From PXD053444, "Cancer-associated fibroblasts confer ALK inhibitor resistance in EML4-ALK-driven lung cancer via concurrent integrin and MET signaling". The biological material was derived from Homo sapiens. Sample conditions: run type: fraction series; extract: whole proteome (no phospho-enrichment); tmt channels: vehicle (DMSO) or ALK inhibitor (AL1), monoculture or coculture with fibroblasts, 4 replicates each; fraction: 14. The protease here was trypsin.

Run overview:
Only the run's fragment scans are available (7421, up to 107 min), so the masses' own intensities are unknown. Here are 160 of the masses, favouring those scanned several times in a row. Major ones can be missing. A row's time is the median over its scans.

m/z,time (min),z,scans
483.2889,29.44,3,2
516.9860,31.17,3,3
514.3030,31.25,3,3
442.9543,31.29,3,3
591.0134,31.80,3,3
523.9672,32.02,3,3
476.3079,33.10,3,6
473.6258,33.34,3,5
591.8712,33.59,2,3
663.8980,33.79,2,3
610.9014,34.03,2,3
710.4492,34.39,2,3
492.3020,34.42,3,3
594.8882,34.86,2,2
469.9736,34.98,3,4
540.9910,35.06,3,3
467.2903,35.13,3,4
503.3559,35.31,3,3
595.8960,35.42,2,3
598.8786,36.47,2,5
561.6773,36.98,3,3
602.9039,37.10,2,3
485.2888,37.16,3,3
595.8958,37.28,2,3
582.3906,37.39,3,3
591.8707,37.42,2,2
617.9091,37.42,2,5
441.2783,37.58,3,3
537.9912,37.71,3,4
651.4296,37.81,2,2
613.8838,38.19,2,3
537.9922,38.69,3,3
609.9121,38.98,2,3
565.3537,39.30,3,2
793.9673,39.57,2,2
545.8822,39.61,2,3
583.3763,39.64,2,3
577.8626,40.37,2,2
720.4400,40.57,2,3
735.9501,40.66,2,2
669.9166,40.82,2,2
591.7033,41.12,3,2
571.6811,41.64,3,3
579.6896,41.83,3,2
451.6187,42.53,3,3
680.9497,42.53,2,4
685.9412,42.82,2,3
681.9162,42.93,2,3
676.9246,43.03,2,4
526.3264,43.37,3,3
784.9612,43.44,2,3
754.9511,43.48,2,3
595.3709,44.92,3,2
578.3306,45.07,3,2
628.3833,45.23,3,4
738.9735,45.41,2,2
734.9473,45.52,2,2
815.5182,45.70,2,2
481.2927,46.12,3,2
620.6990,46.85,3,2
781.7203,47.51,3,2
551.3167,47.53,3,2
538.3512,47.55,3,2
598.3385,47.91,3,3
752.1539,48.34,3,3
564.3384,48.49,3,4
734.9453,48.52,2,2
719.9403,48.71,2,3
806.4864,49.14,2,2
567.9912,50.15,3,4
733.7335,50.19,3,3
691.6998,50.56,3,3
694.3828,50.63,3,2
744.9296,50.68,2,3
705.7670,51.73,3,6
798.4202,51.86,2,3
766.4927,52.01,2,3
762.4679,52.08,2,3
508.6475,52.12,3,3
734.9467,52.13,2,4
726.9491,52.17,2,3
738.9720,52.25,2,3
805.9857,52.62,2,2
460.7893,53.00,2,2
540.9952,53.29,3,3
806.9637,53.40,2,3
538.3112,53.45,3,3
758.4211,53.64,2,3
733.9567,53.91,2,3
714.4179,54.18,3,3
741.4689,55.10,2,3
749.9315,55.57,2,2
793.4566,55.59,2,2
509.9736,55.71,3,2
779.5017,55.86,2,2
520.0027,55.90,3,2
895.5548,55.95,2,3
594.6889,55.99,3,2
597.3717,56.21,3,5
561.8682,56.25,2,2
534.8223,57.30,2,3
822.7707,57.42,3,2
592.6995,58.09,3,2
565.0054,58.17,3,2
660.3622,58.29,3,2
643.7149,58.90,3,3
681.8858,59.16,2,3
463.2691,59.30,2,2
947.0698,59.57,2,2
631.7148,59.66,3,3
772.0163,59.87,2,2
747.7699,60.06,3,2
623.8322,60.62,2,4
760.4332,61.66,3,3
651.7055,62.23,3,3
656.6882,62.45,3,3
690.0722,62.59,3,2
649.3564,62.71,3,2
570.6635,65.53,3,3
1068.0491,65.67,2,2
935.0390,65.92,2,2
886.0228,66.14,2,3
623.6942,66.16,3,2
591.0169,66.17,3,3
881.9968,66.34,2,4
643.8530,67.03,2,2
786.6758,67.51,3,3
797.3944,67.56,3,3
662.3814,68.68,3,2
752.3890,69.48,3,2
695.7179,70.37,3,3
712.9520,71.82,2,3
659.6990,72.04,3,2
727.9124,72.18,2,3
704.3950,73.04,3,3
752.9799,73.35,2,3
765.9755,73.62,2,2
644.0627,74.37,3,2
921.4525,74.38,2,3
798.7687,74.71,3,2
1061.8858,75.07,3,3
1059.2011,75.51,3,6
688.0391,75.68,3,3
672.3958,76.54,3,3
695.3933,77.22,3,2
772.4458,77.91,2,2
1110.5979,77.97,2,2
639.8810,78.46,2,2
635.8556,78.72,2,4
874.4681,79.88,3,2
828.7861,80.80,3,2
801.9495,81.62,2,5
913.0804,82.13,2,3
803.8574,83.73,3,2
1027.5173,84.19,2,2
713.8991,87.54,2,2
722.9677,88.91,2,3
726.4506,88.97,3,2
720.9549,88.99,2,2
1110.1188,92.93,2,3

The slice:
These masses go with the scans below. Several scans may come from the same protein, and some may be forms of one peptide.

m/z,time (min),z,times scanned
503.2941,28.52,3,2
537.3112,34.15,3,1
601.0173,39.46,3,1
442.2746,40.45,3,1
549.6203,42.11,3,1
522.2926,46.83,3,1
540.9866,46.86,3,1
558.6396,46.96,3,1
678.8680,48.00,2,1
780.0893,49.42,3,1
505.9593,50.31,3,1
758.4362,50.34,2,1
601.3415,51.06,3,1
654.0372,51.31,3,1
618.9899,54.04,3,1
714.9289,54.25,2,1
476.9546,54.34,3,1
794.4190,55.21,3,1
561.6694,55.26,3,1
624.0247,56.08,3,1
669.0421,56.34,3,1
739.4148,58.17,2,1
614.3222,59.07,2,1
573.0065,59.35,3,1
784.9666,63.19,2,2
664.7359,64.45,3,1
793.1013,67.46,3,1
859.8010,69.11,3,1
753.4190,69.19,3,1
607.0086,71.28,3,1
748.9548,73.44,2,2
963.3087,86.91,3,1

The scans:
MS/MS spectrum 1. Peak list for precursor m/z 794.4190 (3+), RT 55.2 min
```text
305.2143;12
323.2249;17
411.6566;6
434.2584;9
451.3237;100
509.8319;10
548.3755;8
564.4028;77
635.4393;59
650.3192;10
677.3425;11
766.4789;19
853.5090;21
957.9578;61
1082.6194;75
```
Peptide candidates:
  [TMTpro]-ENERFFGDSAASMAIK[TMTpro] 99%
Source protein: Hypoxia up-regulated protein 1 (HYOU1, Q9Y4L1)
Annotation:
```text
305.2143;12 [intact tag]
323.2249;17 [unassigned]
411.6566;6 [unassigned]
434.2584;9 [b1]
451.3237;100 [y1]
509.8319;10 [unassigned]
548.3755;8 [unassigned]
564.4028;77 [y2]
635.4393;59 [y3]
650.3192;10 [b8++]
677.3425;11 [b3]
766.4789;19 [y4]
853.5090;21 [y5]
957.9578;61 [unassigned]
1082.6194;75 [y8]
```

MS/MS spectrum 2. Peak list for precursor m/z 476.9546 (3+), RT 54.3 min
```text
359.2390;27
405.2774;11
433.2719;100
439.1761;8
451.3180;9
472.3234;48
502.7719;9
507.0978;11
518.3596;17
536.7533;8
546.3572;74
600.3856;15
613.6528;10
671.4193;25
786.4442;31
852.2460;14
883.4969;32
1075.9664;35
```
Peptide candidates:
  [TMTpro]-QLPDAQLLAR 99%
Source protein: Prostaglandin G/H synthase 1 (PTGS1, P23219)
Annotation:
```text
359.2390;27 [y3]
405.2774;11 [a1]
433.2719;100 [b1]
439.1761;8 [unassigned]
451.3180;9 [unassigned]
472.3234;48 [y4]
502.7719;9 [unassigned]
507.0978;11 [unassigned]
518.3596;17 [a2]
536.7533;8 [unassigned]
546.3572;74 [b2]
600.3856;15 [y5]
613.6528;10 [unassigned]
671.4193;25 [y6]
786.4442;31 [y7]
852.2460;14 [unassigned]
883.4969;32 [y8]
1075.9664;35 [unassigned]
```

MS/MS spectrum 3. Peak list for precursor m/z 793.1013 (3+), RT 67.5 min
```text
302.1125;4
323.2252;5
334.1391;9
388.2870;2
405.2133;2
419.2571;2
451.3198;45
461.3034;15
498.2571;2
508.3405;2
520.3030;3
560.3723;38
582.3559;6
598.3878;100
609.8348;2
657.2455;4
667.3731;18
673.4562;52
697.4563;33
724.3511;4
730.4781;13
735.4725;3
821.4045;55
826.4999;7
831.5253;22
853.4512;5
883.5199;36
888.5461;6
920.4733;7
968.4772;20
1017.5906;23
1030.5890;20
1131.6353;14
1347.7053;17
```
Peptide candidates:
  [TMTpro]-GVVIGTGENSEFGEVFK[TMTpro] 99%
Source protein: Calcium-transporting ATPase type 2C member 1 (ATP2C1, P98194)
Annotation:
```text
302.1125;4 [unassigned]
323.2252;5 [unassigned]
334.1391;9 [internal EFG]
388.2870;2 [unassigned]
405.2133;2 [unassigned]
419.2571;2 [unassigned]
451.3198;45 [y1]
461.3034;15 [b2]
498.2571;2 [unassigned]
508.3405;2 [unassigned]
520.3030;3 [unassigned]
560.3723;38 [b3]
582.3559;6 [unassigned]
598.3878;100 [y2]
609.8348;2 [unassigned]
657.2455;4 [unassigned]
667.3731;18 [unassigned]
673.4562;52 [b4]
697.4563;33 [y3]
724.3511;4 [unassigned]
730.4781;13 [b5]
735.4725;3 [unassigned]
821.4045;55 [unassigned]
826.4999;7 [y4]
831.5253;22 [b6]
853.4512;5 [unassigned]
883.5199;36 [y5]
888.5461;6 [b7]
920.4733;7 [unassigned]
968.4772;20 [unassigned]
1017.5906;23 [b8]
1030.5890;20 [y6]
1131.6353;14 [b9]
1347.7053;17 [b11]
```

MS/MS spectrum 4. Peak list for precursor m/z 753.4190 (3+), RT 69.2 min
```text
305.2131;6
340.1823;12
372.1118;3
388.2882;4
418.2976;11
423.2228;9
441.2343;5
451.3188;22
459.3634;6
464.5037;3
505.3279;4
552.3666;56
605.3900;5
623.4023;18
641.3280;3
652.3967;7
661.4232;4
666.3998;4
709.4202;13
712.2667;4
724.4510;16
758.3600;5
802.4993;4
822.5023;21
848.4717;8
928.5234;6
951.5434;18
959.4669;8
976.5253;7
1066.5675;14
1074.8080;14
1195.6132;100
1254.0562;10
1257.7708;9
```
Peptide candidates:
  [TMTpro]-LSFGLEDEPLETATK[TMTpro] 99%
Source protein: Erlin-2 (ERLIN2, O94905)
Annotation:
```text
305.2131;6 [intact tag]
340.1823;12 [unassigned]
372.1118;3 [unassigned]
388.2882;4 [unassigned]
418.2976;11 [b1]
423.2228;9 [unassigned]
441.2343;5 [internal PLET]
451.3188;22 [y1]
459.3634;6 [unassigned]
464.5037;3 [unassigned]
505.3279;4 [b2]
552.3666;56 [y2]
605.3900;5 [y3-H2O]
623.4023;18 [y3]
641.3280;3 [unassigned]
652.3967;7 [b3]
661.4232;4 [unassigned]
666.3998;4 [unassigned]
709.4202;13 [b4]
712.2667;4 [unassigned]
724.4510;16 [y4]
758.3600;5 [unassigned]
802.4993;4 [unassigned]
822.5023;21 [b5]
848.4717;8 [unassigned]
928.5234;6 [unassigned]
951.5434;18 [b6]
959.4669;8 [unassigned]
976.5253;7 [unassigned]
1066.5675;14 [b7]
1074.8080;14 [unassigned]
1195.6132;100 [b8]
1254.0562;10 [unassigned]
1257.7708;9 [unassigned]
```

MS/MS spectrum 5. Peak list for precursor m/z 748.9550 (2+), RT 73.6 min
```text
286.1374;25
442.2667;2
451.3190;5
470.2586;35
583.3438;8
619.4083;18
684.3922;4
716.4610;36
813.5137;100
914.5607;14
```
Peptide candidates:
  [TMTpro]-EHLPPPAK[TMTpro] 95%
Source protein: NADH-cytochrome b5 reductase 2 (CYB5R2, Q6BCY4)
Annotation:
```text
286.1374;25 [unassigned]
442.2667;2 [unassigned]
451.3190;5 [y1]
470.2586;35 [unassigned]
583.3438;8 [unassigned]
619.4083;18 [y3]
684.3922;4 [b3]
716.4610;36 [y4]
813.5137;100 [y5]
914.5607;14 [unassigned]
```

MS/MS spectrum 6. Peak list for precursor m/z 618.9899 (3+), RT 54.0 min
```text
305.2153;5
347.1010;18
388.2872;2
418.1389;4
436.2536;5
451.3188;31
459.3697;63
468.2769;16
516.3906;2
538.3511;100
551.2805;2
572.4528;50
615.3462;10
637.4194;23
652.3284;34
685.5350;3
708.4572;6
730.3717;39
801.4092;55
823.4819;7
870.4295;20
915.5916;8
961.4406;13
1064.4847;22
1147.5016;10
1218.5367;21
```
Peptide candidates:
  [TMTpro]-YFDAC[Carbamidomethyl]ADAVSK[TMTpro] 99%
Source protein: Ceramide transfer protein (CERT1, Q9Y5P4)
Annotation:
```text
305.2153;5 [intact tag]
347.1010;18 [internal DAC[Carbamidomethyl]]
388.2872;2 [unassigned]
418.1389;4 [internal DAC[Carbamidomethyl]A]
436.2536;5 [unassigned]
451.3188;31 [y1]
459.3697;63 [unassigned]
468.2769;16 [b1]
516.3906;2 [unassigned]
538.3511;100 [y2]
551.2805;2 [unassigned]
572.4528;50 [unassigned]
615.3462;10 [b2]
637.4194;23 [y3]
652.3284;34 [unassigned]
685.5350;3 [unassigned]
708.4572;6 [y4]
730.3717;39 [b3]
801.4092;55 [b4]
823.4819;7 [y5]
870.4295;20 [unassigned]
915.5916;8 [unassigned]
961.4406;13 [b5]
1064.4847;22 [unassigned]
1147.5016;10 [b7]
1218.5367;21 [b8]
```

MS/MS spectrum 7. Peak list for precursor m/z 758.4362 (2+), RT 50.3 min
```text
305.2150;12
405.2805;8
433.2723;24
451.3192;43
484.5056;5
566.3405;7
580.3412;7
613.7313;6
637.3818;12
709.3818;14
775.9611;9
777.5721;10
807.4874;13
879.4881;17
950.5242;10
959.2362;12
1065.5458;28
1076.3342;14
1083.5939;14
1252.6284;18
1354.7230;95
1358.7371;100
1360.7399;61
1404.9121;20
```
Peptide candidates:
  [TMTpro]-QFEGLADK[TMTpro] 99%
Source protein: Erlin-2 (ERLIN2, O94905)
Annotation:
```text
305.2150;12 [intact tag]
405.2805;8 [a1]
433.2723;24 [b1]
451.3192;43 [y1]
484.5056;5 [unassigned]
566.3405;7 [y2]
580.3412;7 [b2]
613.7313;6 [unassigned]
637.3818;12 [y3]
709.3818;14 [b3]
775.9611;9 [unassigned]
777.5721;10 [unassigned]
807.4874;13 [y5]
879.4881;17 [b5]
950.5242;10 [b6]
959.2362;12 [unassigned]
1065.5458;28 [b7]
1076.3342;14 [unassigned]
1083.5939;14 [y7]
1252.6284;18 [unassigned]
1354.7230;95 [unassigned]
1358.7371;100 [unassigned]
1360.7399;61 [unassigned]
1404.9121;20 [unassigned]
```

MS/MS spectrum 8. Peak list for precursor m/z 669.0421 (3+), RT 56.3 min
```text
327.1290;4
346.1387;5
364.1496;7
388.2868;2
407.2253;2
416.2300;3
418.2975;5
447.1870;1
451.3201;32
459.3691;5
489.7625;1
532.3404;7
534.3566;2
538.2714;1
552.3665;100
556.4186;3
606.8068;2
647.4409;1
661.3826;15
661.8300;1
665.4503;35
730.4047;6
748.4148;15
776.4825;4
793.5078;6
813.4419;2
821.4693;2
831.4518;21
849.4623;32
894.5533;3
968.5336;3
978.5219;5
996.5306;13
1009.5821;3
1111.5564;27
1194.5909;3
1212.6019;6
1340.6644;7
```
Peptide candidates:
  [TMTpro]-LNESTFDTQITK[TMTpro] 99%
Source protein: DNA-dependent protein kinase catalytic subunit (PRKDC, P78527)
Annotation:
```text
327.1290;4 [unassigned]
346.1387;5 [internal TFD-H2O]
364.1496;7 [internal TFD]
388.2868;2 [unassigned]
407.2253;2 [unassigned]
416.2300;3 [unassigned]
418.2975;5 [b1]
447.1870;1 [unassigned]
451.3201;32 [y1]
459.3691;5 [unassigned]
489.7625;1 [unassigned]
532.3404;7 [b2]
534.3566;2 [y2-H2O]
538.2714;1 [unassigned]
552.3665;100 [y2]
556.4186;3 [unassigned]
606.8068;2 [unassigned]
647.4409;1 [y3-H2O]
661.3826;15 [b3]
661.8300;1 [unassigned]
665.4503;35 [y3]
730.4047;6 [b4-H2O]
748.4148;15 [b4]
776.4825;4 [y4-NH3]
793.5078;6 [y4]
813.4419;2 [unassigned]
821.4693;2 [a5]
831.4518;21 [b5-H2O]
849.4623;32 [b5]
894.5533;3 [y5]
968.5336;3 [a6]
978.5219;5 [b6-H2O]
996.5306;13 [b6]
1009.5821;3 [y6]
1111.5564;27 [b7]
1194.5909;3 [b8-H2O]
1212.6019;6 [b8]
1340.6644;7 [b9]
```

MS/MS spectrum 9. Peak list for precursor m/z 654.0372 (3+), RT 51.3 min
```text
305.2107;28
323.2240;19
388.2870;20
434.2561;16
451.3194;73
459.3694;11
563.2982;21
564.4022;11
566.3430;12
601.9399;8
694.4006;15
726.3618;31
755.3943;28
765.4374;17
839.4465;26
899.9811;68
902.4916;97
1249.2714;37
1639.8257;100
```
Peptide candidates:
  [TMTpro]-EEYISRLAQDK[TMTpro] 99%
Source protein: Golgin subfamily A member 2 (GOLGA2, Q08379)
Annotation:
```text
305.2107;28 [unassigned]
323.2240;19 [unassigned]
388.2870;20 [unassigned]
434.2561;16 [b1]
451.3194;73 [y1]
459.3694;11 [unassigned]
563.2982;21 [b2]
564.4022;11 [unassigned]
566.3430;12 [y2]
601.9399;8 [unassigned]
694.4006;15 [y3]
726.3618;31 [b3]
755.3943;28 [b10++]
765.4374;17 [y4]
839.4465;26 [b4]
899.9811;68 [unassigned]
902.4916;97 [unassigned]
1249.2714;37 [unassigned]
1639.8257;100 [unassigned]
```

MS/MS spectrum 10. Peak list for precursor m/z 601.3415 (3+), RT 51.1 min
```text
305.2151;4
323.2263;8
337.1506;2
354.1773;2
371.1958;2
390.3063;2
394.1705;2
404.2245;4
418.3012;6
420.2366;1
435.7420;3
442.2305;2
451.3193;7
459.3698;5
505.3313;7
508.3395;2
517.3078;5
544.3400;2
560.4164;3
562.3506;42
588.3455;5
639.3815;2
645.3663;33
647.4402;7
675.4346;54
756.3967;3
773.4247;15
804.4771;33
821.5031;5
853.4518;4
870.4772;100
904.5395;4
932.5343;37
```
Peptide candidates:
  [TMTpro]-LSGLEQPQGALQTR 99%
Source protein: WD repeat-containing protein 74 (WDR74, Q6RFH5)
Annotation:
```text
305.2151;4 [intact tag]
323.2263;8 [unassigned]
337.1506;2 [unassigned]
354.1773;2 [internal QPQ]
371.1958;2 [unassigned]
390.3063;2 [a1]
394.1705;2 [unassigned]
404.2245;4 [y3]
418.3012;6 [b1]
420.2366;1 [unassigned]
435.7420;3 [y8++]
442.2305;2 [unassigned]
451.3193;7 [unassigned]
459.3698;5 [unassigned]
505.3313;7 [b2]
508.3395;2 [unassigned]
517.3078;5 [y4]
544.3400;2 [b3-H2O]
560.4164;3 [unassigned]
562.3506;42 [b3]
588.3455;5 [y5]
639.3815;2 [unassigned]
645.3663;33 [y6]
647.4402;7 [a4]
675.4346;54 [b4]
756.3967;3 [y7-NH3]
773.4247;15 [y7]
804.4771;33 [b5]
821.5031;5 [unassigned]
853.4518;4 [y8-NH3]
870.4772;100 [y8]
904.5395;4 [a6]
932.5343;37 [b6]
```

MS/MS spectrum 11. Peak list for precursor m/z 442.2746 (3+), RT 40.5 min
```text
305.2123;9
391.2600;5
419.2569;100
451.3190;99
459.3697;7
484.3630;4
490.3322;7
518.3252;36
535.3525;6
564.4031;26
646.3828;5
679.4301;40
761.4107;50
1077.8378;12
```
Peptide candidates:
  [TMTpro]-NVAGEVK[TMTpro] 75%
  [TMTpro]-NLGDGLK[TMTpro] 15%
Source protein: Peroxidasin homolog (PXDN, Q92626), if the peptide is right
Annotation (top candidate):
```text
305.2123;9 [intact tag]
391.2600;5 [a1]
419.2569;100 [b1]
451.3190;99 [y1]
459.3697;7 [unassigned]
484.3630;4 [unassigned]
490.3322;7 [a2]
518.3252;36 [b2]
535.3525;6 [unassigned]
564.4031;26 [unassigned]
646.3828;5 [b4]
679.4301;40 [y3]
761.4107;50 [unassigned]
1077.8378;12 [unassigned]
```

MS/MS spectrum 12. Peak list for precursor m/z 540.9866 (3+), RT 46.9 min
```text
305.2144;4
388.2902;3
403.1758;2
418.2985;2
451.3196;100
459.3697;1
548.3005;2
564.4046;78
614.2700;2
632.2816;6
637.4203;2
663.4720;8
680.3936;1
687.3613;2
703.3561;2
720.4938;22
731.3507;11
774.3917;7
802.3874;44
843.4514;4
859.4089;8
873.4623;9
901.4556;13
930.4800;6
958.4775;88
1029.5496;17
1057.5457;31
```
Peptide candidates:
  DMRQTVAVGVIK[TMTpro] 99%
Source protein: Elongation factor 1-alpha 1 (EEF1A1, P68104) (or a close relative)
Annotation:
```text
305.2144;4 [intact tag]
388.2902;3 [unassigned]
403.1758;2 [b3]
418.2985;2 [unassigned]
451.3196;100 [y1]
459.3697;1 [unassigned]
548.3005;2 [unassigned]
564.4046;78 [y2]
614.2700;2 [b5-H2O]
632.2816;6 [b5]
637.4203;2 [unassigned]
663.4720;8 [y3]
680.3936;1 [unassigned]
687.3613;2 [unassigned]
703.3561;2 [a6]
720.4938;22 [y4]
731.3507;11 [b6]
774.3917;7 [a7]
802.3874;44 [b7]
843.4514;4 [unassigned]
859.4089;8 [unassigned]
873.4623;9 [a8]
901.4556;13 [b8]
930.4800;6 [a9]
958.4775;88 [b9]
1029.5496;17 [a10]
1057.5457;31 [b10]
```

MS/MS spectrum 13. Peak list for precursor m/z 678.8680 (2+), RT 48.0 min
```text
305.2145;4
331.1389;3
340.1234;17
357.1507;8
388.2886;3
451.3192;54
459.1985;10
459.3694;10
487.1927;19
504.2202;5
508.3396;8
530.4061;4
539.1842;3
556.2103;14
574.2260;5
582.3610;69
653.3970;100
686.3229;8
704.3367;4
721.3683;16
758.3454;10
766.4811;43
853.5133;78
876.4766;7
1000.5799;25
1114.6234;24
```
Peptide candidates:
  QNNFSLAMK[TMTpro] 99%
Source protein: DNA-dependent protein kinase catalytic subunit (PRKDC, P78527)
Annotation:
```text
305.2145;4 [intact tag]
331.1389;3 [unassigned]
340.1234;17 [b3-NH3]
357.1507;8 [b3]
388.2886;3 [unassigned]
451.3192;54 [y1]
459.1985;10 [unassigned]
459.3694;10 [unassigned]
487.1927;19 [b4-NH3]
504.2202;5 [b4]
508.3396;8 [unassigned]
530.4061;4 [unassigned]
539.1842;3 [unassigned]
556.2103;14 [unassigned]
574.2260;5 [b5-NH3]
582.3610;69 [y2]
653.3970;100 [y3]
686.3229;8 [b6-H2O]
704.3367;4 [b6]
721.3683;16 [unassigned]
758.3454;10 [b7-NH3]
766.4811;43 [y4]
853.5133;78 [y5]
876.4766;7 [unassigned]
1000.5799;25 [y6]
1114.6234;24 [y7]
```

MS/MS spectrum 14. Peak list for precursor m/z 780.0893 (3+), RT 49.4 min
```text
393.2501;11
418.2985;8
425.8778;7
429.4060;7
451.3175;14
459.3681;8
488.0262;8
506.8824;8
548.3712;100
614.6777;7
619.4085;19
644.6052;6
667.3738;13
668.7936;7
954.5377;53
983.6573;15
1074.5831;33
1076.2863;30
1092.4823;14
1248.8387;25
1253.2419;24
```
Peptide candidates:
  [TMTpro]-LAREGENPPDGFMAPK[TMTpro] picked at isotope +1 90%
Source protein: Bifunctional 3'-phosphoadenosine 5'-phosphosulfate synthase 2 (PAPSS2, O95340)
Annotation:
```text
393.2501;11 [unassigned]
418.2985;8 [b1]
425.8778;7 [unassigned]
429.4060;7 [unassigned]
451.3175;14 [y1]
459.3681;8 [unassigned]
488.0262;8 [unassigned]
506.8824;8 [unassigned]
548.3712;100 [y2]
614.6777;7 [unassigned]
619.4085;19 [y3]
644.6052;6 [unassigned]
667.3738;13 [unassigned]
668.7936;7 [unassigned]
954.5377;53 [y6]
983.6573;15 [unassigned]
1074.5831;33 [b7]
1076.2863;30 [unassigned]
1092.4823;14 [unassigned]
1248.8387;25 [unassigned]
1253.2419;24 [unassigned]
```

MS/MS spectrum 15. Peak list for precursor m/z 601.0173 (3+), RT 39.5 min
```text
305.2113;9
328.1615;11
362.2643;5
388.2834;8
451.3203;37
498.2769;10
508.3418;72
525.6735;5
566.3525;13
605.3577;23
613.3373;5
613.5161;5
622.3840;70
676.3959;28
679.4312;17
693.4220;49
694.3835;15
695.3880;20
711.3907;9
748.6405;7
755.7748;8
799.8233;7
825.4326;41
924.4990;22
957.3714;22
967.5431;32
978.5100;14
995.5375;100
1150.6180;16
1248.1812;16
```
Peptide candidates:
  NNVGRGINVALANGK[TMTpro] 99%
Source protein: Protein FAM3C (FAM3C, Q92520)
Annotation:
```text
305.2113;9 [unassigned]
328.1615;11 [b3]
362.2643;5 [unassigned]
388.2834;8 [unassigned]
451.3203;37 [y1]
498.2769;10 [b10++]
508.3418;72 [y2]
525.6735;5 [unassigned]
566.3525;13 [unassigned]
605.3577;23 [y3-NH3]
613.3373;5 [unassigned]
613.5161;5 [unassigned]
622.3840;70 [y3]
676.3959;28 [y4-NH3]
679.4312;17 [unassigned]
693.4220;49 [y4]
694.3835;15 [unassigned]
695.3880;20 [unassigned]
711.3907;9 [b7]
748.6405;7 [unassigned]
755.7748;8 [unassigned]
799.8233;7 [unassigned]
825.4326;41 [b8]
924.4990;22 [b9]
957.3714;22 [unassigned]
967.5431;32 [a10]
978.5100;14 [b10-NH3]
995.5375;100 [b10]
1150.6180;16 [unassigned]
1248.1812;16 [unassigned]
```

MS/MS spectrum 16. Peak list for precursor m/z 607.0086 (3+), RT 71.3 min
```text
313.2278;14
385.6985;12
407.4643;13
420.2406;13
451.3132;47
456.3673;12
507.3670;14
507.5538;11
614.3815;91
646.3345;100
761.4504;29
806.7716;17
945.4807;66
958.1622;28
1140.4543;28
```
Peptide candidates:
  [TMTpro]-DPEIADLFYK[TMTpro] 99%
Source protein: Serine/threonine-protein kinase TAO3 (TAOK3, Q9H2K8)
Annotation:
```text
313.2278;14 [unassigned]
385.6985;12 [unassigned]
407.4643;13 [unassigned]
420.2406;13 [b1]
451.3132;47 [unassigned]
456.3673;12 [unassigned]
507.3670;14 [unassigned]
507.5538;11 [unassigned]
614.3815;91 [y2]
646.3345;100 [b3]
761.4504;29 [y3]
806.7716;17 [unassigned]
945.4807;66 [b6]
958.1622;28 [unassigned]
1140.4543;28 [unassigned]
```

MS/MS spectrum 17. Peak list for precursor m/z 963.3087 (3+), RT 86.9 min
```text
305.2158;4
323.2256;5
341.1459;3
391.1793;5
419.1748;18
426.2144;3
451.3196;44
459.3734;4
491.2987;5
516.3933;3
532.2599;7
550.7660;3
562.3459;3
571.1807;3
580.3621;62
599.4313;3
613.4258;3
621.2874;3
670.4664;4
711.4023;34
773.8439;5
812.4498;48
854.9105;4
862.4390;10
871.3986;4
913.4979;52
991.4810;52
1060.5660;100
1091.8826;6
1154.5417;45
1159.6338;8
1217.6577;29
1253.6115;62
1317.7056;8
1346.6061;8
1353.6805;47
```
Peptide candidates: unknown

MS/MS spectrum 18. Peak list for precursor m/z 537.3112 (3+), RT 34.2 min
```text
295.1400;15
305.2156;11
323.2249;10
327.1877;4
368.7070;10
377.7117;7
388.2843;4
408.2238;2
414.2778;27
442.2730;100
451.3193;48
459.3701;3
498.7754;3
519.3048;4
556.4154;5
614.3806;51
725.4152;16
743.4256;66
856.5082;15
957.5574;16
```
Peptide candidates:
  [TMTpro]-HPNTIEYK[TMTpro] 99%
Source protein: Serine/threonine-protein kinase TAO3 (TAOK3, Q9H2K8)
Annotation:
```text
295.1400;15 [unassigned]
305.2156;11 [intact tag]
323.2249;10 [unassigned]
327.1877;4 [b3++]
368.7070;10 [b4-H2O++]
377.7117;7 [b4++]
388.2843;4 [unassigned]
408.2238;2 [unassigned]
414.2778;27 [a1]
442.2730;100 [b1]
451.3193;48 [y1]
459.3701;3 [unassigned]
498.7754;3 [b6++]
519.3048;4 [unassigned]
556.4154;5 [unassigned]
614.3806;51 [y2]
725.4152;16 [y3-H2O]
743.4256;66 [y3]
856.5082;15 [y4]
957.5574;16 [y5]
```

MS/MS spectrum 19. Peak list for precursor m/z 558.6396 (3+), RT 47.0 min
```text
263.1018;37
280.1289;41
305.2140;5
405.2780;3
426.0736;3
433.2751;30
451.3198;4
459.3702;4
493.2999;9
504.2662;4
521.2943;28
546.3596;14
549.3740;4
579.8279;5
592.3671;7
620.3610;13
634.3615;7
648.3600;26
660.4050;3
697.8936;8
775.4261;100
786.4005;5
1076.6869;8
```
Peptide candidates:
  [TMTpro]-QINDIRNHVNF 99%
Source protein: Nuclear pore complex protein Nup88 (NUP88, Q99567)
Annotation:
```text
263.1018;37 [y2-NH3]
280.1289;41 [y2]
305.2140;5 [intact tag]
405.2780;3 [a1]
426.0736;3 [unassigned]
433.2751;30 [b1]
451.3198;4 [unassigned]
459.3702;4 [unassigned]
493.2999;9 [unassigned]
504.2662;4 [unassigned]
521.2943;28 [internal IRNH]
546.3596;14 [b2]
549.3740;4 [unassigned]
579.8279;5 [b7++]
592.3671;7 [unassigned]
620.3610;13 [unassigned]
634.3615;7 [unassigned]
648.3600;26 [b8++]
660.4050;3 [b3]
697.8936;8 [b9++]
775.4261;100 [b4]
786.4005;5 [y6]
1076.6869;8 [unassigned]
```

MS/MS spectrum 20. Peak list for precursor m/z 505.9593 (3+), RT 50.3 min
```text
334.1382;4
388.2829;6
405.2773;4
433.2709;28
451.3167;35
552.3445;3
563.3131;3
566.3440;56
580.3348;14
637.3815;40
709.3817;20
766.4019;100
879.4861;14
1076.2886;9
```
Same neutral mass as scan 7, in a different charge state and at about the same time. Shared peaks include that scan's b1, b2, b3, b5, y1, y2 and y3.
Peptide candidates:
  [TMTpro]-QFEGLADK[TMTpro] 99%
Source protein: Erlin-2 (ERLIN2, O94905)
Annotation:
```text
334.1382;4 [internal FEG]
388.2829;6 [unassigned]
405.2773;4 [a1]
433.2709;28 [b1]
451.3167;35 [y1]
552.3445;3 [a2]
563.3131;3 [b2-NH3]
566.3440;56 [y2]
580.3348;14 [b2]
637.3815;40 [y3]
709.3817;20 [b3]
766.4019;100 [b4]
879.4861;14 [b5]
1076.2886;9 [unassigned]
```

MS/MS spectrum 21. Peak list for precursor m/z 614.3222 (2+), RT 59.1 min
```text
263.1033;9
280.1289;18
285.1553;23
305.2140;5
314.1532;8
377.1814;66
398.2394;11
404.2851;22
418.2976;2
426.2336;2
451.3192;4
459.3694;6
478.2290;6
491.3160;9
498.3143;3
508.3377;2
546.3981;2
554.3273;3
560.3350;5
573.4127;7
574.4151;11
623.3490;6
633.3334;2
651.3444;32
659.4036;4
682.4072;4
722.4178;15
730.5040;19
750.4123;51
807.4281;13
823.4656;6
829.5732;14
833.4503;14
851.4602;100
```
Peptide candidates:
  [TMTpro]-VSC[Carbamidomethyl]VTPNF 99%
Source protein: WAP four-disulfide core domain protein 2 (WFDC2, Q14508)
Annotation:
```text
263.1033;9 [y2-NH3]
280.1289;18 [y2]
285.1553;23 [unassigned]
305.2140;5 [intact tag]
314.1532;8 [unassigned]
377.1814;66 [y3]
398.2394;11 [unassigned]
404.2851;22 [b1]
418.2976;2 [unassigned]
426.2336;2 [unassigned]
451.3192;4 [unassigned]
459.3694;6 [unassigned]
478.2290;6 [y4]
491.3160;9 [b2]
498.3143;3 [unassigned]
508.3377;2 [unassigned]
546.3981;2 [unassigned]
554.3273;3 [unassigned]
560.3350;5 [unassigned]
573.4127;7 [unassigned]
574.4151;11 [unassigned]
623.3490;6 [a3]
633.3334;2 [b3-H2O]
651.3444;32 [b3]
659.4036;4 [unassigned]
682.4072;4 [unassigned]
722.4178;15 [a4]
730.5040;19 [unassigned]
750.4123;51 [b4]
807.4281;13 [unassigned]
823.4656;6 [a5]
829.5732;14 [unassigned]
833.4503;14 [b5-H2O]
851.4602;100 [b5]
```

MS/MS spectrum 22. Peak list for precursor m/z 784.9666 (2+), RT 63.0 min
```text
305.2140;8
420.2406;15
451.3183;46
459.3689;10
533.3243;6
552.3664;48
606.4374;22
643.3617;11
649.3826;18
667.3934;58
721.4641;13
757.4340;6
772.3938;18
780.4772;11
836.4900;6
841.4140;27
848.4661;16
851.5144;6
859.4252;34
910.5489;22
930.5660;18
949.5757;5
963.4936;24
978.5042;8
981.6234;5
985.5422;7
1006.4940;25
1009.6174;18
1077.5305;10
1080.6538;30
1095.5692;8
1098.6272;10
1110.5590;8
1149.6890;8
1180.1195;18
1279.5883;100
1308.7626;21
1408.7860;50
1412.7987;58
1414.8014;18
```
Peptide candidates:
  [TMTpro]-DLISDRNK[TMTpro] 35%
  [TMTpro]-DLLSDRNK[TMTpro] 35%
Source protein: Myomegalin (PDE4DIP, Q5VU43) (or a close relative), if the peptide is right
Annotation (top candidate):
```text
305.2140;8 [intact tag]
420.2406;15 [b1]
451.3183;46 [y1]
459.3689;10 [unassigned]
533.3243;6 [b2]
552.3664;48 [unassigned]
606.4374;22 [unassigned]
643.3617;11 [unassigned]
649.3826;18 [unassigned]
667.3934;58 [unassigned]
721.4641;13 [y3]
757.4340;6 [unassigned]
772.3938;18 [unassigned]
780.4772;11 [unassigned]
836.4900;6 [y4]
841.4140;27 [unassigned]
848.4661;16 [b5]
851.5144;6 [unassigned]
859.4252;34 [unassigned]
910.5489;22 [unassigned]
930.5660;18 [unassigned]
949.5757;5 [unassigned]
963.4936;24 [unassigned]
978.5042;8 [unassigned]
981.6234;5 [unassigned]
985.5422;7 [unassigned]
1006.4940;25 [unassigned]
1009.6174;18 [unassigned]
1077.5305;10 [unassigned]
1080.6538;30 [unassigned]
1095.5692;8 [unassigned]
1098.6272;10 [unassigned]
1110.5590;8 [unassigned]
1149.6890;8 [y7]
1180.1195;18 [unassigned]
1279.5883;100 [unassigned]
1308.7626;21 [unassigned]
1408.7860;50 [unassigned]
1412.7987;58 [unassigned]
1414.8014;18 [unassigned]
```

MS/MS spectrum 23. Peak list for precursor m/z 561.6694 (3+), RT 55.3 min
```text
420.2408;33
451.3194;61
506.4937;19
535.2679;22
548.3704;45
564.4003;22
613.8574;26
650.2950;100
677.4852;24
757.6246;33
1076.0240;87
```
Peptide candidates:
  [TMTpro]-DDDISRLLK[TMTpro] 99%
Source protein: Exocyst complex component 4 (EXOC4, Q96A65)
Annotation:
```text
420.2408;33 [b1]
451.3194;61 [y1]
506.4937;19 [unassigned]
535.2679;22 [b2]
548.3704;45 [unassigned]
564.4003;22 [y2]
613.8574;26 [unassigned]
650.2950;100 [b3]
677.4852;24 [y3]
757.6246;33 [unassigned]
1076.0240;87 [unassigned]
```

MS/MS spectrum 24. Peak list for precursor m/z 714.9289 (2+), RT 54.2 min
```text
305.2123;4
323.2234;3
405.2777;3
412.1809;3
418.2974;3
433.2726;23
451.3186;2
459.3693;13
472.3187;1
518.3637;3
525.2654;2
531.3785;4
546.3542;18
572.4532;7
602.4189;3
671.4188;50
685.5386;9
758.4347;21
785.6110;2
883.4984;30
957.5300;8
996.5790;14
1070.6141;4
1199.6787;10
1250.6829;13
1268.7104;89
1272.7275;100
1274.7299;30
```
Same neutral mass as scan 2, in a different charge state and at about the same time. The peaks in common include scan 2's b1, b2, y4, y6 and y8.
Peptide candidates:
  [TMTpro]-QLPDAQLLAR 99%
Source protein: Prostaglandin G/H synthase 1 (PTGS1, P23219)
Annotation:
```text
305.2123;4 [intact tag]
323.2234;3 [unassigned]
405.2777;3 [a1]
412.1809;3 [internal PDAQ]
418.2974;3 [unassigned]
433.2726;23 [b1]
451.3186;2 [unassigned]
459.3693;13 [unassigned]
472.3187;1 [y4]
518.3637;3 [a2]
525.2654;2 [internal PDAQL]
531.3785;4 [unassigned]
546.3542;18 [b2]
572.4532;7 [unassigned]
602.4189;3 [unassigned]
671.4188;50 [y6]
685.5386;9 [unassigned]
758.4347;21 [b4]
785.6110;2 [unassigned]
883.4984;30 [y8]
957.5300;8 [b6]
996.5790;14 [y9]
1070.6141;4 [b7]
1199.6787;10 [unassigned]
1250.6829;13 [unassigned]
1268.7104;89 [unassigned]
1272.7275;100 [unassigned]
1274.7299;30 [unassigned]
```

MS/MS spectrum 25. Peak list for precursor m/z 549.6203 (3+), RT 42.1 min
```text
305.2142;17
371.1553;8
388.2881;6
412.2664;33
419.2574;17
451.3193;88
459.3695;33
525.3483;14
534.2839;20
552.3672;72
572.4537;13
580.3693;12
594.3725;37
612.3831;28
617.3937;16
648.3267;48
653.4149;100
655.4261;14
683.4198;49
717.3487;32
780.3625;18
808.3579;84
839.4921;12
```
Peptide candidates:
  [TMTpro]-NDNC[Carbamidomethyl]WTTK[TMTpro] 99%
Source protein: Transmembrane protein 87B (TMEM87B, Q96K49)
Annotation:
```text
305.2142;17 [intact tag]
371.1553;8 [unassigned]
388.2881;6 [unassigned]
412.2664;33 [unassigned]
419.2574;17 [b1]
451.3193;88 [y1]
459.3695;33 [unassigned]
525.3483;14 [unassigned]
534.2839;20 [b2]
552.3672;72 [y2]
572.4537;13 [unassigned]
580.3693;12 [unassigned]
594.3725;37 [unassigned]
612.3831;28 [unassigned]
617.3937;16 [unassigned]
648.3267;48 [b3]
653.4149;100 [y3]
655.4261;14 [unassigned]
683.4198;49 [unassigned]
717.3487;32 [unassigned]
780.3625;18 [a4]
808.3579;84 [b4]
839.4921;12 [y4]
```

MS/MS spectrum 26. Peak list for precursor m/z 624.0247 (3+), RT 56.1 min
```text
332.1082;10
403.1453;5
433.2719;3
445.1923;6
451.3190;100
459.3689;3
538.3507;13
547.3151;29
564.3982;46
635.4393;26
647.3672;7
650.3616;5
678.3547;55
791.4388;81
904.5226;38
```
Peptide candidates:
  [TMTpro]-QNMILSDEAIK[TMTpro] 99%
Source protein: Transport and Golgi organization protein 1 homolog (MIA3, Q5JRA6)
Annotation:
```text
332.1082;10 [internal SDE]
403.1453;5 [internal SDEA]
433.2719;3 [b1]
445.1923;6 [internal LSDE]
451.3190;100 [y1]
459.3689;3 [unassigned]
538.3507;13 [unassigned]
547.3151;29 [b2]
564.3982;46 [y2]
635.4393;26 [y3]
647.3672;7 [unassigned]
650.3616;5 [a3]
678.3547;55 [b3]
791.4388;81 [b4]
904.5226;38 [b5]
```

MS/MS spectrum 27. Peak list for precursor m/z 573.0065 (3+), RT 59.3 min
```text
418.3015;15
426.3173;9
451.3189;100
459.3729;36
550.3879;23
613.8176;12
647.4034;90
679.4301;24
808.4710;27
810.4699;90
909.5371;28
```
Peptide candidates:
  [TMTpro]-ITQYVEEVK[TMTpro] 99%
Source protein: Syntaxin-2 (STX2, P32856)
Annotation:
```text
418.3015;15 [b1]
426.3173;9 [unassigned]
451.3189;100 [y1]
459.3729;36 [unassigned]
550.3879;23 [y2]
613.8176;12 [unassigned]
647.4034;90 [b3]
679.4301;24 [y3]
808.4710;27 [y4]
810.4699;90 [b4]
909.5371;28 [b5]
```

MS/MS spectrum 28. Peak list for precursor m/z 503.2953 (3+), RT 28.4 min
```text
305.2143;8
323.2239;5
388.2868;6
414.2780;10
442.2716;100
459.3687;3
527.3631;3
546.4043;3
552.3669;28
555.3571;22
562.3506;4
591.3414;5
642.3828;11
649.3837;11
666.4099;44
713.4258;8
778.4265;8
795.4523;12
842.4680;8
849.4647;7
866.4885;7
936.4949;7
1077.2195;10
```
Peptide candidates:
  [TMTpro]-HISAENTK[TMTpro] 99%
Source protein: Endothelial protein C receptor (PROCR, Q9UNN8)
Annotation:
```text
305.2143;8 [intact tag]
323.2239;5 [unassigned]
388.2868;6 [unassigned]
414.2780;10 [a1]
442.2716;100 [b1]
459.3687;3 [unassigned]
527.3631;3 [a2]
546.4043;3 [unassigned]
552.3669;28 [y2]
555.3571;22 [b2]
562.3506;4 [unassigned]
591.3414;5 [unassigned]
642.3828;11 [b3]
649.3837;11 [y3-NH3]
666.4099;44 [y3]
713.4258;8 [b4]
778.4265;8 [y4-NH3]
795.4523;12 [y4]
842.4680;8 [b5]
849.4647;7 [y5-NH3]
866.4885;7 [y5]
936.4949;7 [y6-NH3]
1077.2195;10 [unassigned]
```

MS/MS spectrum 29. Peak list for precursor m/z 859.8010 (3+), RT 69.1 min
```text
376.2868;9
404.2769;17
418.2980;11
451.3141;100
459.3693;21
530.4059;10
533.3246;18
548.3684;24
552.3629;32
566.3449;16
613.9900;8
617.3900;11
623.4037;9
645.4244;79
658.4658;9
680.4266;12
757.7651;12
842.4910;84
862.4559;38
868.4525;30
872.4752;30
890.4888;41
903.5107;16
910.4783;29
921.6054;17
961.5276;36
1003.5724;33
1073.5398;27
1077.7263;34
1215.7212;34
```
Peptide candidates:
  [TMTpro]-AIQDGTIVLMGTYDDGATK[TMTpro] 90%
Source protein: Protein FAM3C (FAM3C, Q92520)
Annotation:
```text
376.2868;9 [unassigned]
404.2769;17 [unassigned]
418.2980;11 [unassigned]
451.3141;100 [y1]
459.3693;21 [unassigned]
530.4059;10 [unassigned]
533.3246;18 [unassigned]
548.3684;24 [unassigned]
552.3629;32 [y2]
566.3449;16 [unassigned]
613.9900;8 [unassigned]
617.3900;11 [b3]
623.4037;9 [y3]
645.4244;79 [unassigned]
658.4658;9 [unassigned]
680.4266;12 [y4]
757.7651;12 [unassigned]
842.4910;84 [unassigned]
862.4559;38 [unassigned]
868.4525;30 [unassigned]
872.4752;30 [b6-H2O]
890.4888;41 [b6]
903.5107;16 [unassigned]
910.4783;29 [y6]
921.6054;17 [unassigned]
961.5276;36 [unassigned]
1003.5724;33 [b7]
1073.5398;27 [y7]
1077.7263;34 [unassigned]
1215.7212;34 [b9]
```

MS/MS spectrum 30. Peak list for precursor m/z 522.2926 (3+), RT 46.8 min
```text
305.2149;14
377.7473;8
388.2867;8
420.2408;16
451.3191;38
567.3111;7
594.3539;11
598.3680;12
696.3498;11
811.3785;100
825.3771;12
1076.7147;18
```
Peptide candidates:
  [TMTpro]-DFEDFRK[TMTpro] 98%
Source protein: Rac GTPase-activating protein 1 (RACGAP1, Q9H0H5)
Annotation:
```text
305.2149;14 [intact tag]
377.7473;8 [y3++]
388.2867;8 [unassigned]
420.2408;16 [b1]
451.3191;38 [y1]
567.3111;7 [b2]
594.3539;11 [unassigned]
598.3680;12 [unassigned]
696.3498;11 [b3]
811.3785;100 [b4]
825.3771;12 [unassigned]
1076.7147;18 [unassigned]
```

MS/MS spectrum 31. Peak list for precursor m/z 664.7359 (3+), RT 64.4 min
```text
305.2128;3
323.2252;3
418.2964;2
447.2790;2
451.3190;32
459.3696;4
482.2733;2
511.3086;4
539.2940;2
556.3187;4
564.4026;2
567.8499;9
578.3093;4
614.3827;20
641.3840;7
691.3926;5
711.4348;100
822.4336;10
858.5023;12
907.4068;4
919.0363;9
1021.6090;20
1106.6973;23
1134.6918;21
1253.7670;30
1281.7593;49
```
Peptide candidates:
  [TMTpro]-LRYVANIFPYK[TMTpro] 65%
  [TMTpro]-LRYVANLFPYK[TMTpro] 30%
Source protein: Inorganic pyrophosphatase 2, mitochondrial (PPA2, Q9H2U2) (or a close relative)
Annotation (top candidate):
```text
305.2128;3 [intact tag]
323.2252;3 [unassigned]
418.2964;2 [b1]
447.2790;2 [unassigned]
451.3190;32 [y1]
459.3696;4 [unassigned]
482.2733;2 [unassigned]
511.3086;4 [b6++]
539.2940;2 [unassigned]
556.3187;4 [unassigned]
564.4026;2 [unassigned]
567.8499;9 [b7++]
578.3093;4 [unassigned]
614.3827;20 [y2]
641.3840;7 [b8++]
691.3926;5 [unassigned]
711.4348;100 [y3]
822.4336;10 [unassigned]
858.5023;12 [y4]
907.4068;4 [unassigned]
919.0363;9 [unassigned]
1021.6090;20 [b6]
1106.6973;23 [a7]
1134.6918;21 [b7]
1253.7670;30 [a8]
1281.7593;49 [b8]
```

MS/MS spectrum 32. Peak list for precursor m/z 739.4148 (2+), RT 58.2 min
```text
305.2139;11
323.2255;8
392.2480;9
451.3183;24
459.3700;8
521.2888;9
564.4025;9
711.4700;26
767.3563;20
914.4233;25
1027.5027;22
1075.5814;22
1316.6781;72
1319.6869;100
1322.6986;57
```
Peptide candidates:
  [TMTpro]-SEMDFLK[TMTpro] 99%
Source protein: RAB11-binding protein RELCH (RELCH, Q9P260)
Annotation:
```text
305.2139;11 [intact tag]
323.2255;8 [unassigned]
392.2480;9 [b1]
451.3183;24 [y1]
459.3700;8 [unassigned]
521.2888;9 [b2]
564.4025;9 [y2]
711.4700;26 [y3]
767.3563;20 [b4]
914.4233;25 [b5]
1027.5027;22 [b6]
1075.5814;22 [unassigned]
1316.6781;72 [unassigned]
1319.6869;100 [unassigned]
1322.6986;57 [unassigned]
```

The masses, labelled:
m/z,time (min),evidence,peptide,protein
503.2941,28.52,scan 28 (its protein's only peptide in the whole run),[TMTpro]-HISAENTK[TMTpro],PROCR (rests on one peptide)
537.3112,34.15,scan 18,[TMTpro]-HPNTIEYK[TMTpro],TAOK3
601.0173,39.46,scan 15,NNVGRGINVALANGK[TMTpro],FAM3C
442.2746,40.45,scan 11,[TMTpro]-NVAGEVK[TMTpro] (uncertain),"PXDN, if the peptide is right"
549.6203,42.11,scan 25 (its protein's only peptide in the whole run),[TMTpro]-NDNC[Carbamidomethyl]WTTK[TMTpro],TMEM87B (rests on one peptide)
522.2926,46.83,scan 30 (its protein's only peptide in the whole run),[TMTpro]-DFEDFRK[TMTpro],RACGAP1 (rests on one peptide)
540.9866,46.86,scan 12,DMRQTVAVGVIK[TMTpro],EEF1A1 (or a close relative)
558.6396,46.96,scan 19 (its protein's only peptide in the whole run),[TMTpro]-QINDIRNHVNF,NUP88 (rests on one peptide)
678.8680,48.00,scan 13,QNNFSLAMK[TMTpro],PRKDC
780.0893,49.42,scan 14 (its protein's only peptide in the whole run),[TMTpro]-LAREGENPPDGFMAPK[TMTpro] picked at isotope +1,PAPSS2 (rests on one peptide)
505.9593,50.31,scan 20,[TMTpro]-QFEGLADK[TMTpro],ERLIN2
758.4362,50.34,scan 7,[TMTpro]-QFEGLADK[TMTpro],ERLIN2
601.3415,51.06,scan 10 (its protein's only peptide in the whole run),[TMTpro]-LSGLEQPQGALQTR,WDR74 (rests on one peptide)
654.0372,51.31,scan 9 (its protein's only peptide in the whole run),[TMTpro]-EEYISRLAQDK[TMTpro],GOLGA2 (rests on one peptide)
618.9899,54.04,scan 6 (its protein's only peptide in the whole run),[TMTpro]-YFDAC[Carbamidomethyl]ADAVSK[TMTpro],CERT1 (rests on one peptide)
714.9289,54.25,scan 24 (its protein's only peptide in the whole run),[TMTpro]-QLPDAQLLAR,PTGS1 (rests on one peptide)
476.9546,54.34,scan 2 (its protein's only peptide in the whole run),[TMTpro]-QLPDAQLLAR,PTGS1 (rests on one peptide)
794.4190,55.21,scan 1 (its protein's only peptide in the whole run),[TMTpro]-ENERFFGDSAASMAIK[TMTpro],HYOU1 (rests on one peptide)
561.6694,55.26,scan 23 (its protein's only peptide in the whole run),[TMTpro]-DDDISRLLK[TMTpro],EXOC4 (rests on one peptide)
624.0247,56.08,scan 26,[TMTpro]-QNMILSDEAIK[TMTpro],MIA3
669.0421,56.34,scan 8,[TMTpro]-LNESTFDTQITK[TMTpro],PRKDC
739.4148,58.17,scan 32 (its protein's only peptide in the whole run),[TMTpro]-SEMDFLK[TMTpro],RELCH (rests on one peptide)
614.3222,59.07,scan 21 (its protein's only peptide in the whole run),[TMTpro]-VSC[Carbamidomethyl]VTPNF,WFDC2 (rests on one peptide)
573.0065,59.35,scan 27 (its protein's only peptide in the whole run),[TMTpro]-ITQYVEEVK[TMTpro],STX2 (rests on one peptide)
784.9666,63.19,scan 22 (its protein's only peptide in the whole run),[TMTpro]-DLISDRNK[TMTpro] (only a guess),"PDE4DIP (or a close relative), if the peptide is right (rests on one peptide)"
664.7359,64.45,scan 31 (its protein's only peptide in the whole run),[TMTpro]-LRYVANIFPYK[TMTpro] (I or L uncertain),PPA2 (or a close relative) (rests on one peptide)
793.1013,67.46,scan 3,[TMTpro]-GVVIGTGENSEFGEVFK[TMTpro],ATP2C1
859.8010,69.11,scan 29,[TMTpro]-AIQDGTIVLMGTYDDGATK[TMTpro],FAM3C
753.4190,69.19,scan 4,[TMTpro]-LSFGLEDEPLETATK[TMTpro],ERLIN2
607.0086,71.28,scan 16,[TMTpro]-DPEIADLFYK[TMTpro],TAOK3
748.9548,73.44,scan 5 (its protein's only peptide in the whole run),[TMTpro]-EHLPPPAK[TMTpro],CYB5R2 (rests on one peptide)
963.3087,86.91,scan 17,unassigned,-

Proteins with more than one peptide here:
- Scans 4, 7 and 20: 2 peptides of Erlin-2 (ERLIN2, O94905). These scans cover residues 315-337 of its 339 residues.
- Scans 8 and 13: 2 peptides of DNA-dependent protein kinase catalytic subunit (PRKDC, P78527). These scans cover residues 1858-1869 and 3249-3257 of its 4128 residues.
- Scans 15 and 29: 2 peptides of Protein FAM3C (FAM3C, Q92520). These scans cover residues 98-112 and 138-156 of its 227 residues.
- Scans 16 and 18: 2 peptides of Serine/threonine-protein kinase TAO3 (TAOK3, Q9H2K8). These scans cover residues 8-17 and 81-88 of its 898 residues.